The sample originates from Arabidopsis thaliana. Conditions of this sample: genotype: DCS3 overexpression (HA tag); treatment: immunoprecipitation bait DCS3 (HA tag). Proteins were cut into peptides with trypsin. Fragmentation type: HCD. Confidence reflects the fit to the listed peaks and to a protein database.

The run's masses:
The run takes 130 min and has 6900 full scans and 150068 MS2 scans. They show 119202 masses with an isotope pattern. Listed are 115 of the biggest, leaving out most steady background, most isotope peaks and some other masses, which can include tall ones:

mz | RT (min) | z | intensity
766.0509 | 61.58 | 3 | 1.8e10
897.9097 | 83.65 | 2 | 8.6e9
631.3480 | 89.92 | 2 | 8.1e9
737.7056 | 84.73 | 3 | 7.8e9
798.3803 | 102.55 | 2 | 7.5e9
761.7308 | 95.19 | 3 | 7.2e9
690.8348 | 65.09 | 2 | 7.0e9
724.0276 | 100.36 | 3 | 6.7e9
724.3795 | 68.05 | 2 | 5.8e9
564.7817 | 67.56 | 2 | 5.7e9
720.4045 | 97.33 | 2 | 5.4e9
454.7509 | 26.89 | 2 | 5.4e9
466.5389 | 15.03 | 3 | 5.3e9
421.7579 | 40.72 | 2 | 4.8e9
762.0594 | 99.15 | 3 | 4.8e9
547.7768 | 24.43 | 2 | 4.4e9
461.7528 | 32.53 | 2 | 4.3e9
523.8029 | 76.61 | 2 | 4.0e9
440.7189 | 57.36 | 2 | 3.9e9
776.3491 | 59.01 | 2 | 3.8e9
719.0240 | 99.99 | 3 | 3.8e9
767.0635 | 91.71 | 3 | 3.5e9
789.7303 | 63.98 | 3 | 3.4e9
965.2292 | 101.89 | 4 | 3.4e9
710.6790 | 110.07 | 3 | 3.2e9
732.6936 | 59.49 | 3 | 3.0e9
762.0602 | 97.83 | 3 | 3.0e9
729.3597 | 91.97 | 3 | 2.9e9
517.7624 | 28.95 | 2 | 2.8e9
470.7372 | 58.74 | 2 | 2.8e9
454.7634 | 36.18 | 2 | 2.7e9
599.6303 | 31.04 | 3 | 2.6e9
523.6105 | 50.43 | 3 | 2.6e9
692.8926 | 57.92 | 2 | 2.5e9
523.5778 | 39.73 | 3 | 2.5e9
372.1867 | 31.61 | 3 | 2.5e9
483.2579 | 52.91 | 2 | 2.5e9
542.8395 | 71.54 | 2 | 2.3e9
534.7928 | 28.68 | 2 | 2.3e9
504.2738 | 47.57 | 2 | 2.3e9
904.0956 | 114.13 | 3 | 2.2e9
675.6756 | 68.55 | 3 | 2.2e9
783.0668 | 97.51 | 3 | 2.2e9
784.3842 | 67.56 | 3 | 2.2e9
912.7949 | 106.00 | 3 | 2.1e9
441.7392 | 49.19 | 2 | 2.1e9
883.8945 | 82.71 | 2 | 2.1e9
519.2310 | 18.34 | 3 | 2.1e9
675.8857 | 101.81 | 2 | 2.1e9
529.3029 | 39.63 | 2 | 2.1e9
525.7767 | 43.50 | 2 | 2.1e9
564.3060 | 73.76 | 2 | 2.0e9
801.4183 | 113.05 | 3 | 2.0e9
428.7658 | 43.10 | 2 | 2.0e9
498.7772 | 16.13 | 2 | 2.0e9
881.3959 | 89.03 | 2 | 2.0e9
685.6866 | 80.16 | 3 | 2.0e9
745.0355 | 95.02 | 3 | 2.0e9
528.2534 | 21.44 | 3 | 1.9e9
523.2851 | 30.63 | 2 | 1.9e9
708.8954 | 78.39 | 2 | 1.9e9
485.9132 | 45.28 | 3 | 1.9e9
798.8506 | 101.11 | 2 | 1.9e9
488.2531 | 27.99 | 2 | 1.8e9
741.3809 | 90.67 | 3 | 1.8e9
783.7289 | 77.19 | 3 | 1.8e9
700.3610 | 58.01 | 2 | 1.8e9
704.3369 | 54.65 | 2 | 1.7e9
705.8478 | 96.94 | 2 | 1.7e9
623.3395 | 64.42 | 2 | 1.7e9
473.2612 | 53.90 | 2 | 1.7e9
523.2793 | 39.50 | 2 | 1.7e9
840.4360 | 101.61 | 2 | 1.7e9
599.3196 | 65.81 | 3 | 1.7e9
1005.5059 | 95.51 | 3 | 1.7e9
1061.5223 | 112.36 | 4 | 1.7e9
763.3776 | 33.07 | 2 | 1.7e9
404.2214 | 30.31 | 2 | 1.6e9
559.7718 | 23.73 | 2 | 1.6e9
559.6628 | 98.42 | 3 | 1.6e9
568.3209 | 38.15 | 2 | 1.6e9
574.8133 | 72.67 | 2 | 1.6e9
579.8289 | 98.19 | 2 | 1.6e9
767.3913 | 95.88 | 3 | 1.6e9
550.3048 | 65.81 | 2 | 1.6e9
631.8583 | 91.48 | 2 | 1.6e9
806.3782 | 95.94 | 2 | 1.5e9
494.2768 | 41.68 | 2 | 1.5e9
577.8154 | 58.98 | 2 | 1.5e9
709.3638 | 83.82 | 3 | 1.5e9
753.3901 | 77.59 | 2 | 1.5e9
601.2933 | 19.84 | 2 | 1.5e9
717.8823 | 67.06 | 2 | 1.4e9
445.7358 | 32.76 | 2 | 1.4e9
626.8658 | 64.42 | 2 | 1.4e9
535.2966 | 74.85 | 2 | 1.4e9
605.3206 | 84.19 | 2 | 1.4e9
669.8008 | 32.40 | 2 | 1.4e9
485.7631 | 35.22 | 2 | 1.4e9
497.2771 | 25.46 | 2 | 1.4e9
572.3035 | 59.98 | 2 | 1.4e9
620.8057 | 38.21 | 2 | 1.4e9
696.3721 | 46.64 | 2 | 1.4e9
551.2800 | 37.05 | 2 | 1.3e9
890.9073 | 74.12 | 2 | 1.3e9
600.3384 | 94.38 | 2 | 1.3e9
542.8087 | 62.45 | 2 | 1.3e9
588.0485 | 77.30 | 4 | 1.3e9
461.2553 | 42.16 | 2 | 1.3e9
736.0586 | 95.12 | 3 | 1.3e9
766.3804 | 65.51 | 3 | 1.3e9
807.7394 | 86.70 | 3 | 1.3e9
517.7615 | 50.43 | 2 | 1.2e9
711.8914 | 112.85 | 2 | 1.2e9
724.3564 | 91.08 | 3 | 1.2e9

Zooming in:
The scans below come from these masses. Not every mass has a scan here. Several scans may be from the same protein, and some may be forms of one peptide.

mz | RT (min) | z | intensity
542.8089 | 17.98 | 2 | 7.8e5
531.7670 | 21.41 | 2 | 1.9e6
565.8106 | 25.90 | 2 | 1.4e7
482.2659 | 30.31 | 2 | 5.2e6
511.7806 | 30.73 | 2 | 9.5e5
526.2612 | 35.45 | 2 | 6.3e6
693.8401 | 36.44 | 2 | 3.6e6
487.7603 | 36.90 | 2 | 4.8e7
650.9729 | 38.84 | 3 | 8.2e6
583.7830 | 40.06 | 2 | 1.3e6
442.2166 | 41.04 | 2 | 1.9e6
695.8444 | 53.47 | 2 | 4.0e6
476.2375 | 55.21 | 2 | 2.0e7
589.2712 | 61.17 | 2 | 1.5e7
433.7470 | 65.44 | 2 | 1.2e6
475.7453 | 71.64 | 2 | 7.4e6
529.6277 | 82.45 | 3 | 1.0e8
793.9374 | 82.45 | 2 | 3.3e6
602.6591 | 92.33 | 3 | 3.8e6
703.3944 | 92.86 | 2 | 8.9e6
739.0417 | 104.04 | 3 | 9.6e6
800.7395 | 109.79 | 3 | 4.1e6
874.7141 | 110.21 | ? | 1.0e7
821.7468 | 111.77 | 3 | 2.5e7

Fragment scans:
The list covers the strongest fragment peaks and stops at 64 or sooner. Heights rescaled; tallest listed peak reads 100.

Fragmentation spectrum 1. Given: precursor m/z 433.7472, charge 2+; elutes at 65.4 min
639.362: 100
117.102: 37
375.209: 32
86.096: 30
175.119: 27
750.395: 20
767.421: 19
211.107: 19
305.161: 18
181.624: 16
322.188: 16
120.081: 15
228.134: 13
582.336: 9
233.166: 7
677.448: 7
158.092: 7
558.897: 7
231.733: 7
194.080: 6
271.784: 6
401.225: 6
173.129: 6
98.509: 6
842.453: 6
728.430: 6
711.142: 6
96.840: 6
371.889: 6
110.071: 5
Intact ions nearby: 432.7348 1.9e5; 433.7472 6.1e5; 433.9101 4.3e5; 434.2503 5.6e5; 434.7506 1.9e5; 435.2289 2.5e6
Ions assigned:
175.119	y1 +R
322.188	y2 +F
582.336	y4 +FL
639.362	y5 +G
767.421	y6 +Q
228.134	b2 +VQ
158.092	y1-NH3
305.161	y2-NH3
750.395	y6-NH3
211.107	b2-NH3
86.096	L/I immonium
120.081	F immonium
Plausible peptides: {"VQGFLFR": "99%"}

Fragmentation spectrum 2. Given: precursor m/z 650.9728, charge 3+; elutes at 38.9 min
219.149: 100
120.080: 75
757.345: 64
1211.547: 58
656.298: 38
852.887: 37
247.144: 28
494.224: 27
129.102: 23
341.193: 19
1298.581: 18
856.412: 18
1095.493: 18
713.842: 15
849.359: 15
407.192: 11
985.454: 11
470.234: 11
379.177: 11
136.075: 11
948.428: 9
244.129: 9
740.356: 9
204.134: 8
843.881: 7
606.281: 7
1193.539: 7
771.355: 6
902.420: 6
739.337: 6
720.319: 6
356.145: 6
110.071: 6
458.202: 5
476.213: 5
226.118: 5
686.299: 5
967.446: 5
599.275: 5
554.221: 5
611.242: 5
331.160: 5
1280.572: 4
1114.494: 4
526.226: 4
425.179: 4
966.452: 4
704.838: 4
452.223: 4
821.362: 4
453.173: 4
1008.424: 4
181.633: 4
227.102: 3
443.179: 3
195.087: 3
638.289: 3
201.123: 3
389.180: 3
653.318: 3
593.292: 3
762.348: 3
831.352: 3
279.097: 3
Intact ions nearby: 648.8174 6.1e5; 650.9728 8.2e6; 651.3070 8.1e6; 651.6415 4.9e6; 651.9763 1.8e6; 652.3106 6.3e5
Ions assigned:
204.134	y2 +GK
341.193	y3 +H
470.234	y4 +E
599.275	y5 +E
656.298	y6 +G
757.345	y7 +T
379.177	y7++
856.412	y8 +V
985.454	y9 +E
1114.494	y10 +E
1211.547	y11 +P
606.281	y11++
1298.581	y12 +S
713.842	y13++ +K
771.355	y14++ +D
852.887	y15++ +Y
902.420	y16++ +V
247.144	b2 +FV
740.356	b6
966.452	b8 +PE
1095.493	b9 +E
129.102	y1-H2O
452.223	y4-H2O
638.289	y6-H2O
739.337	y7-H2O
967.446	y9-H2O
1193.539	y11-H2O
1280.572	y12-H2O
704.838	y13-H2O++
762.348	y14-H2O++
843.881	y15-H2O++
219.149	a2
195.087	int HG
201.123	int VT
227.102	int PE
244.129	int DK
279.097	int YD
331.160	int DKS
356.145	int PEE
407.192	int YDK
443.179	int SPEE
453.173	int GEEH
494.224	int YDKS
110.071	H immonium
120.080	F immonium
136.075	Y immonium
Plausible peptides: {"FVYDKSPEEVTGEEHGK": "99%"}

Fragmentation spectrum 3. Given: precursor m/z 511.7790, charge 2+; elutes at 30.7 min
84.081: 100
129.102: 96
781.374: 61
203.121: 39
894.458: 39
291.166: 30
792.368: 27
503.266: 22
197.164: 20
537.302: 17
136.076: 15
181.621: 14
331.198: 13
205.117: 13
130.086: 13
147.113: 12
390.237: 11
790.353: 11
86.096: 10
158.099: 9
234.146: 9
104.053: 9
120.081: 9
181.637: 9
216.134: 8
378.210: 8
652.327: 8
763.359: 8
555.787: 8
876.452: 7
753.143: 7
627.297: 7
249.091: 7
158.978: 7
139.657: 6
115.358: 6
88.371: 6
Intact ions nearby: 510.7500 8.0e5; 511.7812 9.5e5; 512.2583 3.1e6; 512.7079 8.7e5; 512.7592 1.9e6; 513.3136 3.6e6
Ions assigned:
147.113	y1 +K
234.146	y2 +S
291.166	y3 +G
390.237	y4 +V
537.302	y5 +F
652.327	y6 +D
781.374	y7 +E
894.458	y8 +I
876.452	b8
129.102	y1-H2O
130.086	y1-NH3
216.134	y2-H2O
763.359	y7-H2O
503.266	p-NH3++
84.081	K-NH3 immonium
86.096	L/I immonium
120.081	F immonium
Plausible peptides: {"KIEDFVGSK": "99%"}

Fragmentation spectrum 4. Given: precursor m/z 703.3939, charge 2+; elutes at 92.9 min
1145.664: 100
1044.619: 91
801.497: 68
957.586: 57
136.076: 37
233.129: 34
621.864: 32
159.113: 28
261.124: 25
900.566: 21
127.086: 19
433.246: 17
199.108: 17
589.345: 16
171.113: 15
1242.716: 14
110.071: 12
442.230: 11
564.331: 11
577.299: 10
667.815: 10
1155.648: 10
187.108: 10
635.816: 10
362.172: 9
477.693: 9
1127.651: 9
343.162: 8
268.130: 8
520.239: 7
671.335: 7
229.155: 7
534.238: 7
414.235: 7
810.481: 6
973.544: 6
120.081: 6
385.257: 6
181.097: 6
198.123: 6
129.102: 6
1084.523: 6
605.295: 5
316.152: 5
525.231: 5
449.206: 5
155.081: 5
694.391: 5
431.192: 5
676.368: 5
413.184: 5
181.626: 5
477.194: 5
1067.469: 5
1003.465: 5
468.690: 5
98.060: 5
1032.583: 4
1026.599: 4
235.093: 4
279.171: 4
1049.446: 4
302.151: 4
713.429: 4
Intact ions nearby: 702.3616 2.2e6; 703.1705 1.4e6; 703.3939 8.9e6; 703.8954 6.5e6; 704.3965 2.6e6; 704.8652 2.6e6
Ions assigned:
279.171	y2 +FI
433.246	y4 +PG
589.345	y5 +R
801.497	y7 +VL
900.566	y8 +V
957.586	y9 +G
1044.619	y10 +S
1145.664	y11 +T
1242.716	y12 +P
621.864	y12++
261.124	b2 +YP
362.172	b3 +T
449.206	b4 +S
605.295	b6 +GV
973.544	b9 +VLR
1026.599	y10-H2O
1127.651	y11-H2O
564.331	y11-H2O++
431.192	b4-H2O
233.129	a2
577.299	a6
694.391	p-H2O++
127.086	int PG-CO
155.081	int PG
171.113	int PT-CO
181.097	int PT-H2O
199.108	int PT
302.151	int PGF
343.162	int PTSG
442.230	int PTSGV
120.081	F immonium
136.076	Y immonium
Plausible peptides: {"YPTSGVVLRPGFI": "99%"}

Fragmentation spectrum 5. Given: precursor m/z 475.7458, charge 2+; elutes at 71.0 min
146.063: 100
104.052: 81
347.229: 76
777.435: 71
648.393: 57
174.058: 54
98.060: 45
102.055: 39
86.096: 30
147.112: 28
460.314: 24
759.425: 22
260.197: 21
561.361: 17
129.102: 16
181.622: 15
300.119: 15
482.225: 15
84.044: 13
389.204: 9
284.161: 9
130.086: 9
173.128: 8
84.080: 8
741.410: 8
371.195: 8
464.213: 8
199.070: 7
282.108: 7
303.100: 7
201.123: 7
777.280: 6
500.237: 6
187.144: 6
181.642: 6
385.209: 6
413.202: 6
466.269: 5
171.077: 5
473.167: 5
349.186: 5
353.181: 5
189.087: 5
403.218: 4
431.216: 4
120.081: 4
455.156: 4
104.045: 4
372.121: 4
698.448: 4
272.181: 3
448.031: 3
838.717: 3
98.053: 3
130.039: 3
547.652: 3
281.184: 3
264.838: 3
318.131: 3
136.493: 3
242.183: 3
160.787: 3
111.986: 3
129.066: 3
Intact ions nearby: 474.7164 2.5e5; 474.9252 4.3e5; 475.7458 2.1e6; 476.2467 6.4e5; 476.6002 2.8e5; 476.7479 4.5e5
Ions assigned:
147.112	y1 +K
260.197	y2 +L
347.229	y3 +S
460.314	y4 +I
561.361	y5 +T
281.184	y5++
648.393	y6 +S
777.435	y7 +E
174.058	b1 +[Acetyl]-M
303.100	b2 +E
129.102	y1-H2O
130.086	y1-NH3
272.181	y5-H2O++
759.425	y7-H2O
372.121	b3-H2O
473.167	b4-H2O
146.063	a1
171.077	int ST-H2O
173.128	int IS-CO
189.087	int ST
201.123	int IS
300.119	int EST-H2O
318.131	int EST
389.204	int STIS
431.216	int ESTI
84.044	E-H2O immonium
84.080	K-NH3 immonium
86.096	L/I immonium
102.055	E immonium
104.052	M immonium
Plausible peptides: {"[Acetyl]-MESTISLK": "99%"}

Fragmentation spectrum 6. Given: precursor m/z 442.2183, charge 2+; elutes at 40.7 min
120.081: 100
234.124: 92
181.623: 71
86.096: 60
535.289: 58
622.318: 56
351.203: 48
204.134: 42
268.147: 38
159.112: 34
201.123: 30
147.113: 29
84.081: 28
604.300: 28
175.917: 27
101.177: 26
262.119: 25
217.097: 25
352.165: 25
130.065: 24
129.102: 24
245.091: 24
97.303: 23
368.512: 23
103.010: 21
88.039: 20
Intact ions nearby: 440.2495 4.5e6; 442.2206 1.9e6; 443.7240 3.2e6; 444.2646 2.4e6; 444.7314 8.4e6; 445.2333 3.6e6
Ions assigned:
147.113	y1 +K
204.134	y2 +G
351.203	y3 +F
535.289	y5 +PS
268.147	y5++
622.318	y6 +S
262.119	b2 +NF
129.102	y1-H2O
245.091	b2-NH3
234.124	a2
84.081	K-NH3 immonium
120.081	F immonium
Plausible peptides: {"NFSPSFGK": "85%", "other": "15%"}

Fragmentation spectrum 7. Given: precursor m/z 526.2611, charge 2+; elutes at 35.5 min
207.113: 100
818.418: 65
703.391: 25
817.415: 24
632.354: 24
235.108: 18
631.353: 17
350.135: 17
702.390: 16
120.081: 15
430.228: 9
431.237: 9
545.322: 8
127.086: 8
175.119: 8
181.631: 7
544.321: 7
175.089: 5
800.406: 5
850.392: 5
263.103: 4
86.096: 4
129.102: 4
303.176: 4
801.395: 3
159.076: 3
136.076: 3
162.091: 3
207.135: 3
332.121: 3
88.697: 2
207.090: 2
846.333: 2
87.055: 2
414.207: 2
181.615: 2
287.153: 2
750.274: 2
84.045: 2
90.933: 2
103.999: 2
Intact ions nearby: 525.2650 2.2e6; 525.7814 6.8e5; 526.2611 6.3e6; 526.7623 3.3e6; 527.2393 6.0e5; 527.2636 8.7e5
Ions assigned:
175.119	y1 +R
303.176	y2 +Q
431.237	y3 +Q
544.321	y4 +L
631.353	y5 +S
702.390	y6 +A
817.415	y7 +D
235.108	b2 +SF
350.135	b3 +D
414.207	y3-NH3
332.121	b3-H2O
207.113	a2
159.076	int AS
263.103	int FD
84.045	Q-NH3 immonium
86.096	L/I immonium
120.081	F immonium
Plausible peptides: {"SFDASLQQR": "99%"}

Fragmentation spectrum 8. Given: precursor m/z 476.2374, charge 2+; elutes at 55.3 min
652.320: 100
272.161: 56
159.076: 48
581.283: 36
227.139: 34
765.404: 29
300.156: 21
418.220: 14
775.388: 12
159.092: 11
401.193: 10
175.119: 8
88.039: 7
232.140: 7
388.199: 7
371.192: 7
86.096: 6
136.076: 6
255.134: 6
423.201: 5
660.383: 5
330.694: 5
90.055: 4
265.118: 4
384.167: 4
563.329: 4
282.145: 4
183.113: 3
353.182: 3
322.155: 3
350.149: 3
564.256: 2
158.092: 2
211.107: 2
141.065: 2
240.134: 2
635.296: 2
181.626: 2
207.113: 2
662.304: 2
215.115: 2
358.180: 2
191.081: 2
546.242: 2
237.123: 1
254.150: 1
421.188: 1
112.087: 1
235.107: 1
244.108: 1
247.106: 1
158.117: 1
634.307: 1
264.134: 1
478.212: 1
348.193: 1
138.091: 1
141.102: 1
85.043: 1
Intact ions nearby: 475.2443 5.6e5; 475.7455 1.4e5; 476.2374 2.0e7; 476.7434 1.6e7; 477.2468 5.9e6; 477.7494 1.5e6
Ions assigned:
175.119	y1 +R
232.140	y2 +G
418.220	y3 +W
581.283	y4 +Y
652.320	y5 +A
300.156	b3 +LAD
371.192	b4 +A
158.092	y1-NH3
215.115	y2-NH3
401.193	y3-NH3
564.256	y4-NH3
635.296	y5-NH3
282.145	b3-H2O
353.182	b4-H2O
272.161	a3
207.113	int AY-CO
235.107	int AY
244.108	int WG
322.155	int YW-CO
350.149	int YW
421.188	int AYW
86.096	L/I immonium
88.039	D immonium
112.087	R-NH3 immonium
136.076	Y immonium
159.092	W immonium
Plausible peptides: {"LADAYWGR": "50%", "IADAYWGR": "50%"}
I/L variants: identical fragment masses.

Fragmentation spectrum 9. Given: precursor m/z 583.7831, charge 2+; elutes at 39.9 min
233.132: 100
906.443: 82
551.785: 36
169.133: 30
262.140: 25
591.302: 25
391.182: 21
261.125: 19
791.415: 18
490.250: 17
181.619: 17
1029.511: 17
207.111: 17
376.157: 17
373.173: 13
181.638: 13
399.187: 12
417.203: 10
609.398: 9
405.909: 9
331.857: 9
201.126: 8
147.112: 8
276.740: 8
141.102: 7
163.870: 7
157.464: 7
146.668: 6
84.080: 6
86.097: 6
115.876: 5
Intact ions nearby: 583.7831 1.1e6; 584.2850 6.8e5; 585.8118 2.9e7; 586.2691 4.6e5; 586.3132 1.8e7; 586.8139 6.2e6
Ions assigned:
147.112	y1 +K
262.140	y2 +D
391.182	y3 +E
490.250	y4 +V
591.302	y5 +T
791.415	y7 +SL
906.443	y8 +D
261.125	b2 +M[Oxidation]I
376.157	b3 +D
373.173	y3-H2O
399.187	b4-CH4SO
233.132	a2
551.785	p-CH4SO++
84.080	K-NH3 immonium
86.097	L/I immonium
Plausible peptides: {"M[Oxidation]IDSLTVEDK": "99%"}

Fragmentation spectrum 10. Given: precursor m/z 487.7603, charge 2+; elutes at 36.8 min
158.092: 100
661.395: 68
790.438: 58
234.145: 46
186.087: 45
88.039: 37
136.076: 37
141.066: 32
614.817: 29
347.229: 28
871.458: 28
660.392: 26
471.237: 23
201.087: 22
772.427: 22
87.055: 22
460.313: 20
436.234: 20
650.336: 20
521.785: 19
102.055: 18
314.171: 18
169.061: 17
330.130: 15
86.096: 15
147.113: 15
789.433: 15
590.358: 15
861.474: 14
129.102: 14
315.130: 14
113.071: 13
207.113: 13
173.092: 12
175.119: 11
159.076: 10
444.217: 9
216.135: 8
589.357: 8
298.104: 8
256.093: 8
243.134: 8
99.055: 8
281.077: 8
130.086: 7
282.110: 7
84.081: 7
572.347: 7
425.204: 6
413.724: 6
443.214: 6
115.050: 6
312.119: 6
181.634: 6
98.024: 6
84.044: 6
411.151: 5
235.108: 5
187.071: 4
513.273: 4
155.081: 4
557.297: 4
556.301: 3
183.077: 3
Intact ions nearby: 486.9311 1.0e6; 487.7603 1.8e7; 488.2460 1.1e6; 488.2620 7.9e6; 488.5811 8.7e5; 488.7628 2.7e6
Ions assigned:
147.113	y1 +K
234.145	y2 +S
347.229	y3 +L
460.313	y4 +L
589.357	y5 +E
660.392	y6 +A
789.433	y7 +E
186.087	b2 +NA
315.130	b3 +E
129.102	y1-H2O
130.086	y1-NH3
216.135	y2-H2O
169.061	b2-NH3
298.104	b3-NH3
87.055	a1
158.092	a2
312.119	int EAE-H2O
314.171	int AEL
330.130	int EAE
443.214	int EAEL
84.044	E-H2O immonium
84.081	K-NH3 immonium
86.096	L/I immonium
102.055	E immonium
Plausible peptides: {"NAEAELLSK": "99%"}

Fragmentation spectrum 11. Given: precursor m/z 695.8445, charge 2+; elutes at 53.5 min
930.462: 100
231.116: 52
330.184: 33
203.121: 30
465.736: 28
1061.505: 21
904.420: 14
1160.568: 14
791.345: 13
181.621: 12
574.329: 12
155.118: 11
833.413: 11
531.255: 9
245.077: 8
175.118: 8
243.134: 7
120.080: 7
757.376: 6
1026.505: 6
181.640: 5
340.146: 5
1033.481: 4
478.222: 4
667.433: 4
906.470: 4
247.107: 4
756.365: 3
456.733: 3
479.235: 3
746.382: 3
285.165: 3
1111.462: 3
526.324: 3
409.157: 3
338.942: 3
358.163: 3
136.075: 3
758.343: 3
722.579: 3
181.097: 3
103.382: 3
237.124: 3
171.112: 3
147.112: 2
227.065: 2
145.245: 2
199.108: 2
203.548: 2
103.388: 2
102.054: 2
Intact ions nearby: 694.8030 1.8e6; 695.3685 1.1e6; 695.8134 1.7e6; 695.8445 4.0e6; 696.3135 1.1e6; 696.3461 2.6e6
Ions assigned:
175.118	y1 +R
574.329	y5
746.382	y7 +GD
833.413	y8 +S
930.462	y9 +P
465.736	y9++
1061.505	y10 +M
531.255	y10++
1160.568	y11 +V
231.116	b2 +VM
330.184	b3 +V
456.733	y9-H2O++
203.121	a2
Plausible peptides: {"VMVMPSGDQGTIR": "99%"}

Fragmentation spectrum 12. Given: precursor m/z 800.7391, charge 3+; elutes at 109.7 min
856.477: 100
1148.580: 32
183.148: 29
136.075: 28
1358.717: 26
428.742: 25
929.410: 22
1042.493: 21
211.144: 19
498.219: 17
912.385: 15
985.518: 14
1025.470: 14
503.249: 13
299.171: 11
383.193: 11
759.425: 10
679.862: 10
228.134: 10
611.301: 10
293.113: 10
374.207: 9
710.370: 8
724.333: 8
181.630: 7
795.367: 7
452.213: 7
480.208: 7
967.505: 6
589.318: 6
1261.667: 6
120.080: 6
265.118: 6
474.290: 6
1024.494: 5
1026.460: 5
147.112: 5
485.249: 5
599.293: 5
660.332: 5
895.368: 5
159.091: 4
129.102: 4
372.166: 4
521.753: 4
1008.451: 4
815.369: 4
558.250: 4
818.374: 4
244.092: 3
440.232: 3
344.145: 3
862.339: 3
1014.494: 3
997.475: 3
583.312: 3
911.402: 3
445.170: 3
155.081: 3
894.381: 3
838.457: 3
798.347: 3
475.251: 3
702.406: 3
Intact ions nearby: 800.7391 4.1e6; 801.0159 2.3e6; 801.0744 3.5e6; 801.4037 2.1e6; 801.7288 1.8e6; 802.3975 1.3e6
Ions assigned:
147.112	y1 +K
474.290	y4 +DIV
589.318	y5 +D
702.406	y6 +L
759.425	y7 +G
856.477	y8 +P
428.742	y8++
985.518	y9 +E
1148.580	y10 +Y
1261.667	y11 +I
1358.717	y12 +P
679.862	y12++
228.134	b2 +IN
299.171	b3 +A
485.249	b4 +W
599.293	b5 +N
929.410	b8 +SDQ
1042.493	b9 +L
129.102	y1-H2O
967.505	y9-H2O
911.402	b8-H2O
912.385	b8-NH3
1025.470	b9-NH3
1014.494	a9
155.081	int PG
183.148	int LP-CO
211.144	int LP
244.092	int DQ
265.118	int YE-CO
293.113	int YE
344.145	int LDD
372.166	int NAW
374.207	int PIY
383.193	int PGLD
445.170	int NSDQ
498.219	int PGLDD
503.249	int PIYE
611.301	int PGLDDI
136.075	Y immonium
159.091	W immonium
Plausible peptides: {"INAWNSDQLPIYEPGLDDIVK": "99%"}

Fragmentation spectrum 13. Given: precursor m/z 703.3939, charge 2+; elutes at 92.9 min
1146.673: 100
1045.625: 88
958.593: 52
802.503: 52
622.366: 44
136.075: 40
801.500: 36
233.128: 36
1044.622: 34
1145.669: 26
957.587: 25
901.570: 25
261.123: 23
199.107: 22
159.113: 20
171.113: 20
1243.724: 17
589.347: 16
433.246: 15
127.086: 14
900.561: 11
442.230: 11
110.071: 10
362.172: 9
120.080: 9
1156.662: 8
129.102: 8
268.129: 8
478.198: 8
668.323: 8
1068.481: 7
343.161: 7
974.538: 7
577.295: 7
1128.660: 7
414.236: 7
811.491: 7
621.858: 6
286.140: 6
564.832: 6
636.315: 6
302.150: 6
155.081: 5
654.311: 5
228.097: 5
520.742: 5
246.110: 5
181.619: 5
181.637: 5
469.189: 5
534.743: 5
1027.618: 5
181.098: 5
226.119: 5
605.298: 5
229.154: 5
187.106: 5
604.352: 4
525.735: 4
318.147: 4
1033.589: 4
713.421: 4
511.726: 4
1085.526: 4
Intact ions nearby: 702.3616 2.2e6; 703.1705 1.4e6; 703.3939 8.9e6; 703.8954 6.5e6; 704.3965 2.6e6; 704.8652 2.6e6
The same precursor as scan 4 and at about the same time. The peaks in common include that scan's b6, y4, y5, y7, y8, y9, y10 and y11.
Ions assigned:
433.246	y4
589.347	y5 +R
801.500	y7 +VL
900.561	y8 +V
957.587	y9 +G
1044.622	y10 +S
1145.669	y11 +T
261.123	b2 +YP
362.172	b3 +T
605.298	b6 +SGV
233.128	a2
577.295	a6
228.097	int TSG-H2O
246.110	int TSG
268.129	int PTS-H2O
286.140	int PTS
302.150	int PGF
343.161	int PTSG
442.230	int PTSGV
120.080	F immonium
136.075	Y immonium
Plausible peptides: {"YPTSGVVLRPGFI": "99%"}

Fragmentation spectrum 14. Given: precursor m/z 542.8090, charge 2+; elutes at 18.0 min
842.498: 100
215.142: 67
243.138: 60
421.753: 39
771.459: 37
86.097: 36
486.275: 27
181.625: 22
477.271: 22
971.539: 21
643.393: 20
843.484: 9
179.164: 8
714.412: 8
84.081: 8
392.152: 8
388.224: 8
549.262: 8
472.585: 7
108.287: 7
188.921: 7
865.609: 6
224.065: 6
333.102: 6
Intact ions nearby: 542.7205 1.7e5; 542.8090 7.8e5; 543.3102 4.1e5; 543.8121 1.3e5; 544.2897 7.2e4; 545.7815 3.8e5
Ions assigned:
388.224	y4
643.393	y6 +VR
771.459	y8 +GA
842.498	y9 +A
421.753	y9++
971.539	y10 +E
486.275	y10++
243.138	b2 +LE
477.271	y10-H2O++
215.142	a2
84.081	K-NH3 immonium
86.097	L/I immonium
Plausible peptides: {"LEAGAVRPGSK": "99%"}

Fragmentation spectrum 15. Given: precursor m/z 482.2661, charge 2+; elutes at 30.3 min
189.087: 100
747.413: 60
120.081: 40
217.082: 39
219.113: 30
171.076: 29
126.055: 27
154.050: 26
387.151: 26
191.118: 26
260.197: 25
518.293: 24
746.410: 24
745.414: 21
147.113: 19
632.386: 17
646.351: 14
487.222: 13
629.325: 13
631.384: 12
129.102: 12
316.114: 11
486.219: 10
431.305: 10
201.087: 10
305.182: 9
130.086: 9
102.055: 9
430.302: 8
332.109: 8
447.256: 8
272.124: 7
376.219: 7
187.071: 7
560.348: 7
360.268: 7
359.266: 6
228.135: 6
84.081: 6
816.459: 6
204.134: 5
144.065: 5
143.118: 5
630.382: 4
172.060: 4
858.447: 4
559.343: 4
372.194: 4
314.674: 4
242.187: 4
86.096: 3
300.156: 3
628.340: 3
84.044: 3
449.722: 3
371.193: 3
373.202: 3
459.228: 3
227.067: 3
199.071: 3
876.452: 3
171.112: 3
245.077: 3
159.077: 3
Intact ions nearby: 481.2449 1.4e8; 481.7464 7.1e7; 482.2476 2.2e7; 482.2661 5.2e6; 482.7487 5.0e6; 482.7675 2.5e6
Ions assigned:
147.113	y1 +K
204.134	y2 +G
305.182	y3 +T
376.219	y4 +A
447.256	y5 +A
518.293	y6 +A
646.351	y7 +Q
745.414	y8 +V
816.459	y9 +A
219.113	b2 +FA
129.102	y1-H2O
130.086	y1-NH3
628.340	y7-H2O
629.325	y7-NH3
314.674	y7-H2O++
191.118	a2
84.044	Q-NH3 immonium
84.081	K-NH3 immonium
120.081	F immonium
Plausible peptides: {"FAVQAAATGK": "99%"}

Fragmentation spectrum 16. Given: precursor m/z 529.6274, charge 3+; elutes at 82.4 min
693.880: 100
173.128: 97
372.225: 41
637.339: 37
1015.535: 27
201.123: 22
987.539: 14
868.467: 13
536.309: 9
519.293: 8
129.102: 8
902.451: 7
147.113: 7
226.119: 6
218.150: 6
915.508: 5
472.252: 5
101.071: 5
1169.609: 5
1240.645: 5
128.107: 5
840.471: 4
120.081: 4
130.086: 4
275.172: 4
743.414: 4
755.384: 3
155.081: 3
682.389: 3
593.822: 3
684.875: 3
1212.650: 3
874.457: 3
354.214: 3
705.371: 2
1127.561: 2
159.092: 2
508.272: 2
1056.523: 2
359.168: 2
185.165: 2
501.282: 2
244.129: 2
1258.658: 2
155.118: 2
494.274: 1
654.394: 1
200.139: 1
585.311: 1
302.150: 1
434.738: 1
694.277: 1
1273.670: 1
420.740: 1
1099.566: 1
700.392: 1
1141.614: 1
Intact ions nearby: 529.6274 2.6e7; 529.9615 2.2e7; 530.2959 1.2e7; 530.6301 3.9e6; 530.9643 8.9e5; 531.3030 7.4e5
Ions assigned:
147.113	y1 +K
218.150	y2 +A
275.172	y3 +G
372.225	y4 +P
519.293	y5 +F
705.371	y6 +W
915.508	y8 +PL
536.309	y9++ +R
593.822	y10++ +D
1273.670	y11 +S
637.339	y11++
693.880	y12++ +I
743.414	y13++ +V
201.123	b2 +TV
129.102	y1-H2O
130.086	y1-NH3
200.139	y2-H2O
354.214	y4-H2O
1169.609	y10-NH3
585.311	y10-NH3++
684.875	y12-H2O++
173.128	a2
155.081	int PG
226.119	int PGA
302.150	int FPG
359.168	int SDR
472.252	int ISDR
120.081	F immonium
159.092	W immonium
Plausible peptides: {"TVISDRPLWFPGAK": "99%"}

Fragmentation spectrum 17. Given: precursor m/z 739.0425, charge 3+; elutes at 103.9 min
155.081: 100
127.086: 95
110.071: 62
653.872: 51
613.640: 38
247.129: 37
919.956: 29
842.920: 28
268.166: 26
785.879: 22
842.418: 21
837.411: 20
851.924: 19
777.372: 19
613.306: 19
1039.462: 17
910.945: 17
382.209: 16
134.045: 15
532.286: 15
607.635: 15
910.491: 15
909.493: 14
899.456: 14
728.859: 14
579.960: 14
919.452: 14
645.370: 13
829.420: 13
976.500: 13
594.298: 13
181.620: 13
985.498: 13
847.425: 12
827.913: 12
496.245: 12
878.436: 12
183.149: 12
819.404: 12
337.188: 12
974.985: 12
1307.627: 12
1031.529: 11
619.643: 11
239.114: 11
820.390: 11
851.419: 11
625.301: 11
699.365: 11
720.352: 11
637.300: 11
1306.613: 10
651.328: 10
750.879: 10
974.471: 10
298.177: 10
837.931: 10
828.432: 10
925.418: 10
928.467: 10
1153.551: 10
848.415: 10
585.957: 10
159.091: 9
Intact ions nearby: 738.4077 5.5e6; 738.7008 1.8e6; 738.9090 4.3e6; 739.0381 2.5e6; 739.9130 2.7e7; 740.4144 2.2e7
Ions assigned:
134.045	y1 +D
247.129	y2 +I
699.365	y6
909.493	y8 +PL
974.471	y17++
155.081	b2 +GP
268.166	b3 +L
382.209	b4 +N
496.245	b5 +N
1306.613	b12
928.467	b17++
851.419	y15-H2O++
919.452	b17-H2O++
919.956	b17-NH3++
976.500	b18-NH3++
127.086	a2
239.114	int TH
110.071	H immonium
159.091	W immonium
851.924	y15-H2O++ 13C
910.491	y8 13C
1307.627	b12 13C
Plausible peptides: {"GPLNNWATHLSDPLHTTIID": "85%", "other": "15%"}

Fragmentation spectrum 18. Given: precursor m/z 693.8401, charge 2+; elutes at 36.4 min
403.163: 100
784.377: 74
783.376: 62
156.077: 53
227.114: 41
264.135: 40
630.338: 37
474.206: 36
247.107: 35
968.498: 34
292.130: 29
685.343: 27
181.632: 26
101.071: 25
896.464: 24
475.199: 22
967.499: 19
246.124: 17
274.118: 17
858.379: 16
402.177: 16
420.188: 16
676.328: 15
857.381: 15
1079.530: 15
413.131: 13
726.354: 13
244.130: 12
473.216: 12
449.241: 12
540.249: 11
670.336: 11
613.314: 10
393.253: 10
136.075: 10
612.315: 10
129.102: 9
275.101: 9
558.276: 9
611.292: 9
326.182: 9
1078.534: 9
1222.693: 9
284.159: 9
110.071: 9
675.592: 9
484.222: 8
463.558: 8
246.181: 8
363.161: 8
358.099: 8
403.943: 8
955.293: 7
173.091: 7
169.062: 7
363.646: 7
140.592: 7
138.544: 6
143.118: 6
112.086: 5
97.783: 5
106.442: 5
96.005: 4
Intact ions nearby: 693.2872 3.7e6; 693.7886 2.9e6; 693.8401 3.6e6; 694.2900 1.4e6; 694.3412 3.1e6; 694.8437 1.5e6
Ions assigned:
156.077	y1 +H
227.114	y2 +A
326.182	y3 +V
612.315	y6 +ANT
726.354	y8 +GG
783.376	y9 +G
896.464	y10 +L
967.499	y11 +A
292.130	b2 +QY
420.188	b3 +Q
1078.534	y12-NH3
274.118	b2-H2O
275.101	b2-NH3
402.177	b3-H2O
403.163	b3-NH3
473.216	b4-H2O
474.206	b4-NH3
101.071	a1
264.135	a2
110.071	H immonium
136.075	Y immonium
Plausible peptides: {"QYQALGGGANTVAH": "99%"}

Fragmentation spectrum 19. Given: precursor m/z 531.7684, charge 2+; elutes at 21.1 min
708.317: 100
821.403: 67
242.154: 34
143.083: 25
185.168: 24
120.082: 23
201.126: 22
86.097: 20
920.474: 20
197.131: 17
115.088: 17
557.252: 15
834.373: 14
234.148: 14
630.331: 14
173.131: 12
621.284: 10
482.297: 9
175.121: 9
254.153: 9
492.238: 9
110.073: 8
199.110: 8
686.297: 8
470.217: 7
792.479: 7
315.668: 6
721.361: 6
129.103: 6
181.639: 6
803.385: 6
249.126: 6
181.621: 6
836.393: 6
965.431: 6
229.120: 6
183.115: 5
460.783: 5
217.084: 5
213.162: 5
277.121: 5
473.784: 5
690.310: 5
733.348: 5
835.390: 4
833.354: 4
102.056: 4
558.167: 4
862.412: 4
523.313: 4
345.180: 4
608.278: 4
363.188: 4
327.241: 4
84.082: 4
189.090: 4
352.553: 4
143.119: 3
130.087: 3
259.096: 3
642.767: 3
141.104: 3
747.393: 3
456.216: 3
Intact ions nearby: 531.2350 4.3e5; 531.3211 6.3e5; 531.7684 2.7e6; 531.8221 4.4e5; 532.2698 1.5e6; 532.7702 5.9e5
Ions assigned:
234.148	y2 +SK
492.238	y4 +EE
621.284	y5 +E
708.317	y6 +S
821.403	y7 +I
920.474	y8 +V
143.083	b2 +AA
242.154	b3 +V
129.103	y1-H2O
130.087	y1-NH3
345.180	y3-H2O
690.310	y6-H2O
803.385	y7-H2O
115.088	a2
173.131	int IS-CO
183.115	int IS-H2O
185.168	int VI-CO
189.090	int SE-CO
201.126	int IS
213.162	int VI
217.084	int SE
259.096	int EE
84.082	K-NH3 immonium
86.097	L/I immonium
102.056	E immonium
Plausible peptides: {"AAVISEEESK": "99%"}

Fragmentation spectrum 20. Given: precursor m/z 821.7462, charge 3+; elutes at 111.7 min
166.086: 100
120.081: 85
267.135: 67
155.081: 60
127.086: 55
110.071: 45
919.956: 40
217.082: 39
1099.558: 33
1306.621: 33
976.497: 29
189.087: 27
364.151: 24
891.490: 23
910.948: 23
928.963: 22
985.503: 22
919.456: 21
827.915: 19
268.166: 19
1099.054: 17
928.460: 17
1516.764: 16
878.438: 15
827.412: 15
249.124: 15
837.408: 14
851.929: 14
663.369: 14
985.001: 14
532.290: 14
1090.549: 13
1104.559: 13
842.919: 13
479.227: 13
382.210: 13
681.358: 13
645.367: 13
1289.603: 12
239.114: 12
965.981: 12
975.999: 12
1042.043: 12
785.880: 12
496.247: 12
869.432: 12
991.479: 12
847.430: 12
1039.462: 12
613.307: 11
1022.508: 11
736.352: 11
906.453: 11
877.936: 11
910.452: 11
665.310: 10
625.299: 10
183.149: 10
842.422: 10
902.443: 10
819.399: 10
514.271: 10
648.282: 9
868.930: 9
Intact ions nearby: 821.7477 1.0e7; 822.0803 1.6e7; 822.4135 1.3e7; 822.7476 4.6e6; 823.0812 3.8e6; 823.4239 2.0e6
Compared with scan 17, this peptide measures about 248.11 Da heavier. Shared peaks include that scan's b2, b3, b4, b5, b12 and b17++.
Ions assigned:
166.086	y1 +F
267.135	y2 +T
155.081	b2 +GP
268.166	b3 +L
382.210	b4 +N
496.247	b5 +N
991.479	b9
1104.559	b10 +L
1306.621	b12 +SD
1516.764	b14 +PL
827.412	b15++ +H
877.936	b16++ +T
928.460	b17++ +T
985.001	b18++ +I
1099.054	b20++ +ID
249.124	y2-H2O
364.151	y3-H2O
479.227	b5-NH3
665.310	b6-NH3
1289.603	b12-NH3
868.930	b16-H2O++
919.456	b17-H2O++
919.956	b17-NH3++
975.999	b18-H2O++
976.497	b18-NH3++
1090.549	b20-NH3++
127.086	a2
189.087	int DT-CO
217.082	int DT
239.114	int TH
110.071	H immonium
120.081	F immonium
827.915	b15++ 13C
869.432	b16-H2O++ 13C
878.438	b16++ 13C
928.963	b17++ 13C
985.503	b18++ 13C
1099.558	b20++ 13C
Plausible peptides: {"GPLNNWATHLSDPLHTTIIDTF": "99%"}

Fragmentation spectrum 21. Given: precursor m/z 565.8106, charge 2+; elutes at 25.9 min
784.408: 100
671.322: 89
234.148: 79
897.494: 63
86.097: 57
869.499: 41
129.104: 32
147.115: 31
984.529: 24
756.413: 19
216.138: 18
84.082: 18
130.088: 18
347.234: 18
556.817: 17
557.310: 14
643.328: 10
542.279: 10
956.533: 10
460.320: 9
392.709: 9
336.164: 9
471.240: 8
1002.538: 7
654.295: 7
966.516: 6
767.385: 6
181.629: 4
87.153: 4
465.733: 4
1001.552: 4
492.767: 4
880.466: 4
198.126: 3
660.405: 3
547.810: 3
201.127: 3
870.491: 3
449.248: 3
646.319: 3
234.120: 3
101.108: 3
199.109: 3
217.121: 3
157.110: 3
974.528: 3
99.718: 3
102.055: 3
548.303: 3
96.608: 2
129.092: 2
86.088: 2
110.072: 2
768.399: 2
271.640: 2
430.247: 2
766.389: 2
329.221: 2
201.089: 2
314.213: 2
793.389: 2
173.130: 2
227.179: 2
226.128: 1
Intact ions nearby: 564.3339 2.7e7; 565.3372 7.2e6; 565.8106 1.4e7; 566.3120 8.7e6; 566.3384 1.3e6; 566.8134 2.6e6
Against scan 10, the neutral mass is about 156.10 Da heavier. Shared peaks include that scan's y1, y2, y3, y4 and y6. Shifted by that mass: scan 10's b3 to 471.240 (b4 here).
Ions assigned:
147.115	y1 +K
234.148	y2 +S
347.234	y3 +L
460.320	y4 +L
660.405	y6 +AE
974.528	y9 +NAE
471.240	b4
542.279	b5 +A
271.640	b5++
671.322	b6 +E
336.164	b6++
784.408	b7 +L
392.709	b7++
897.494	b8 +L
449.248	b8++
984.529	b9 +S
492.767	b9++
129.104	y1-H2O
130.088	y1-NH3
216.138	y2-H2O
217.121	y2-NH3
329.221	y3-H2O
654.295	b6-NH3
766.389	b7-H2O
767.385	b7-NH3
880.466	b8-NH3
966.516	b9-H2O
643.328	a6
756.413	a7
869.499	a8
956.533	a9
556.817	p-H2O++
557.310	p-NH3++
173.130	int LS-CO
201.089	int AE
201.127	int LS
227.179	int LL
314.213	int LLS
84.082	K-NH3 immonium
86.097	L/I immonium
101.108	K immonium
102.055	E immonium
Plausible peptides: {"RNAEAELLSK": "99%"}

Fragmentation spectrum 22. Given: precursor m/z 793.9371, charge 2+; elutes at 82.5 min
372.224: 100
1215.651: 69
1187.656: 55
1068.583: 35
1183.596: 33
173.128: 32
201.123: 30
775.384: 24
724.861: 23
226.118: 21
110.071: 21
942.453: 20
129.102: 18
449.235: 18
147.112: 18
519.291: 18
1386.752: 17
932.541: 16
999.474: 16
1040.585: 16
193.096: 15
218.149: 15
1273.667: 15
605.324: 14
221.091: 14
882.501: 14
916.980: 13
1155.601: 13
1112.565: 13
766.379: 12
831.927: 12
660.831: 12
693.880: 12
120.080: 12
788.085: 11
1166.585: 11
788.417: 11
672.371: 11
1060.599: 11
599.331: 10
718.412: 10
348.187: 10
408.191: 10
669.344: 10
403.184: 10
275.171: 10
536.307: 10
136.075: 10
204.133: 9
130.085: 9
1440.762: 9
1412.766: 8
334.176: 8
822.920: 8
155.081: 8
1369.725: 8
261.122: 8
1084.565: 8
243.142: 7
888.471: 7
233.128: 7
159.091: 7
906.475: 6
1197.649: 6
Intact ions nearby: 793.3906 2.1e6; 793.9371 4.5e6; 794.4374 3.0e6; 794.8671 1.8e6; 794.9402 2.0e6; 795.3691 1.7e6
The same neutral mass as scan 16, at another charge and at about the same time. Shared peaks include that scan's y1, y2, y3, y4, y5, y9++, y11 and y12++.
Ions assigned:
147.112	y1 +K
218.149	y2 +A
275.171	y3 +G
372.224	y4 +P
519.291	y5 +F
536.307	y9++
1273.667	y11 +SD
1386.752	y12 +I
693.880	y12++
201.123	b2 +TV
672.371	b6
882.501	b8 +PL
1068.583	b9 +W
1215.651	b10 +F
1369.725	b12 +PG
1440.762	b13 +A
129.102	y1-H2O
130.085	y1-NH3
1197.649	b10-H2O
173.128	a2
1040.585	a9
1187.656	a10
1412.766	a13
155.081	int PG
226.118	int PGA
120.080	F immonium
159.091	W immonium
Plausible peptides: {"TVISDRPLWFPGAK": "99%"}

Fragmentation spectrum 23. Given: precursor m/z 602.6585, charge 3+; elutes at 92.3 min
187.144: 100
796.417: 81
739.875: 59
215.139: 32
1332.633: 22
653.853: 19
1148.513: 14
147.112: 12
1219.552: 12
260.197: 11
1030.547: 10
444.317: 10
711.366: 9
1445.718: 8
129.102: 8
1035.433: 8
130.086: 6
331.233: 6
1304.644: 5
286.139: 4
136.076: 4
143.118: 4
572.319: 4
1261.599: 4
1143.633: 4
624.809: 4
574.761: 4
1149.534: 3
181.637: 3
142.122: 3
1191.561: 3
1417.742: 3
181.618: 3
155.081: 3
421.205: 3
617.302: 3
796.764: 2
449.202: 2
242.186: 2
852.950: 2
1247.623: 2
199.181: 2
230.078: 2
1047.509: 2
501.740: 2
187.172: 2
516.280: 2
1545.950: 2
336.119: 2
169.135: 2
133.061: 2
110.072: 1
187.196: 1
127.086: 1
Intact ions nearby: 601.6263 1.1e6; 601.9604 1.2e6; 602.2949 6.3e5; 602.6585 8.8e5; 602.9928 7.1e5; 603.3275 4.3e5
Ions assigned:
147.112	y1 +K
260.197	y2 +L
331.233	y3 +A
444.317	y4 +L
1030.547	y9
1143.633	y10 +L
572.319	y10++
653.853	y11++ +Y
711.366	y12++ +D
739.875	y13++ +G
796.417	y14++ +I
215.139	b2 +TL
1247.623	b11
129.102	y1-H2O
130.086	y1-NH3
242.186	y2-H2O
187.144	a2
286.139	int IGD
336.119	int GDY
449.202	int IGDY
136.076	Y immonium
Plausible peptides: {"TLIGDYLGEREDLALK": "99%"}

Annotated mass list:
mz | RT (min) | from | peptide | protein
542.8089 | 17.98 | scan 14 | LEAGAVRPGSK | Uncharacterized protein F12B17_10 (Q9LXB6)
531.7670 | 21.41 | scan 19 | AAVISEEESK | NPF8.3
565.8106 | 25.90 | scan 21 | RNAEAELLSK | At1g32220
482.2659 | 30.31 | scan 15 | FAVQAAATGK | LHCB4.2 (or a close relative)
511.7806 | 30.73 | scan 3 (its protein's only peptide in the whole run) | KIEDFVGSK | RVE4 (or a close relative) (rests on one peptide)
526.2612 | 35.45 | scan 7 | SFDASLQQR | At3g28270
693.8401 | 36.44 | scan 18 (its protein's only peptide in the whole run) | QYQALGGGANTVAH | PIP1-1 (rests on one peptide)
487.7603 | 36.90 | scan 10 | NAEAELLSK | At1g32220
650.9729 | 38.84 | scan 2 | FVYDKSPEEVTGEEHGK | PBP1 (or a close relative)
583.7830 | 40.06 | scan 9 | M[Oxidation]IDSLTVEDK | At3g28270
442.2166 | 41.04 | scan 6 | NFSPSFGK | ABCD1
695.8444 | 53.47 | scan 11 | VMVMPSGDQGTIR | Uncharacterized protein F12B17_10 (Q9LXB6)
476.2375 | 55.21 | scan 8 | LADAYWGR (I or L uncertain) | NPF8.3 (or a close relative)
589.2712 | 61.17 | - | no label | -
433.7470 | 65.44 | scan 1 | VQGFLFR | ABCD1
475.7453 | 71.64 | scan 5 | [Acetyl]-MESTISLK | TOM7-1
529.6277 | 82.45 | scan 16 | TVISDRPLWFPGAK | LHCB4.2
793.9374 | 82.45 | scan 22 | TVISDRPLWFPGAK | LHCB4.2
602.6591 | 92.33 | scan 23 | TLIGDYLGEREDLALK | BIG2
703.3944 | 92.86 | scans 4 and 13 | YPTSGVVLRPGFI | At1g32220
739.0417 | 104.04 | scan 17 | GPLNNWATHLSDPLHTTIID | LHCB4.2 (or a close relative)
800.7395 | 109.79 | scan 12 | INAWNSDQLPIYEPGLDDIVK | UGD4
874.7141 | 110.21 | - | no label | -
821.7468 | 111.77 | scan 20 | GPLNNWATHLSDPLHTTIIDTF | LHCB4.2 (or a close relative)

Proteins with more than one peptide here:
- Scans 1 and 6: 2 peptides of ABC transporter D family member 1 (ABCD1, Q94FB9). These scans cover residues 129-135 and 269-276 of its 1337 residues.
- Scans 4, 10, 13 and 21: 3 peptides of Uncharacterized protein At1g32220, chloroplastic (At1g32220, Q9FVR6). These scans cover residues 190-212 of its 296 residues.
- Scans 7 and 9: 2 peptides of UPF0496 protein At3g28270 (At3g28270, Q9LHD9). These scans cover residues 31-39 and 43-52 of its 374 residues.
- Scans 8 and 19: 2 peptides of Protein NRT1/ PTR FAMILY 8.3 (NPF8.3, P46032). These scans cover residues 105-112 and 316-325 of its 585 residues. 1 of the peptides could also come from a close relative.
- Scans 11 and 14: 2 peptides of Uncharacterized protein F12B17_10 (F12B17_10, Q9LXB6). These scans cover residues 627-650 of its 804 residues.
- Scans 15, 16, 17, 20 and 22: 4 peptides of Chlorophyll a-b binding protein CP29.2, chloroplastic (LHCB4.2, Q9XF88). These scans cover residues 47-60 and 253-284 of its 287 residues. 3 of the peptides could also come from a close relative.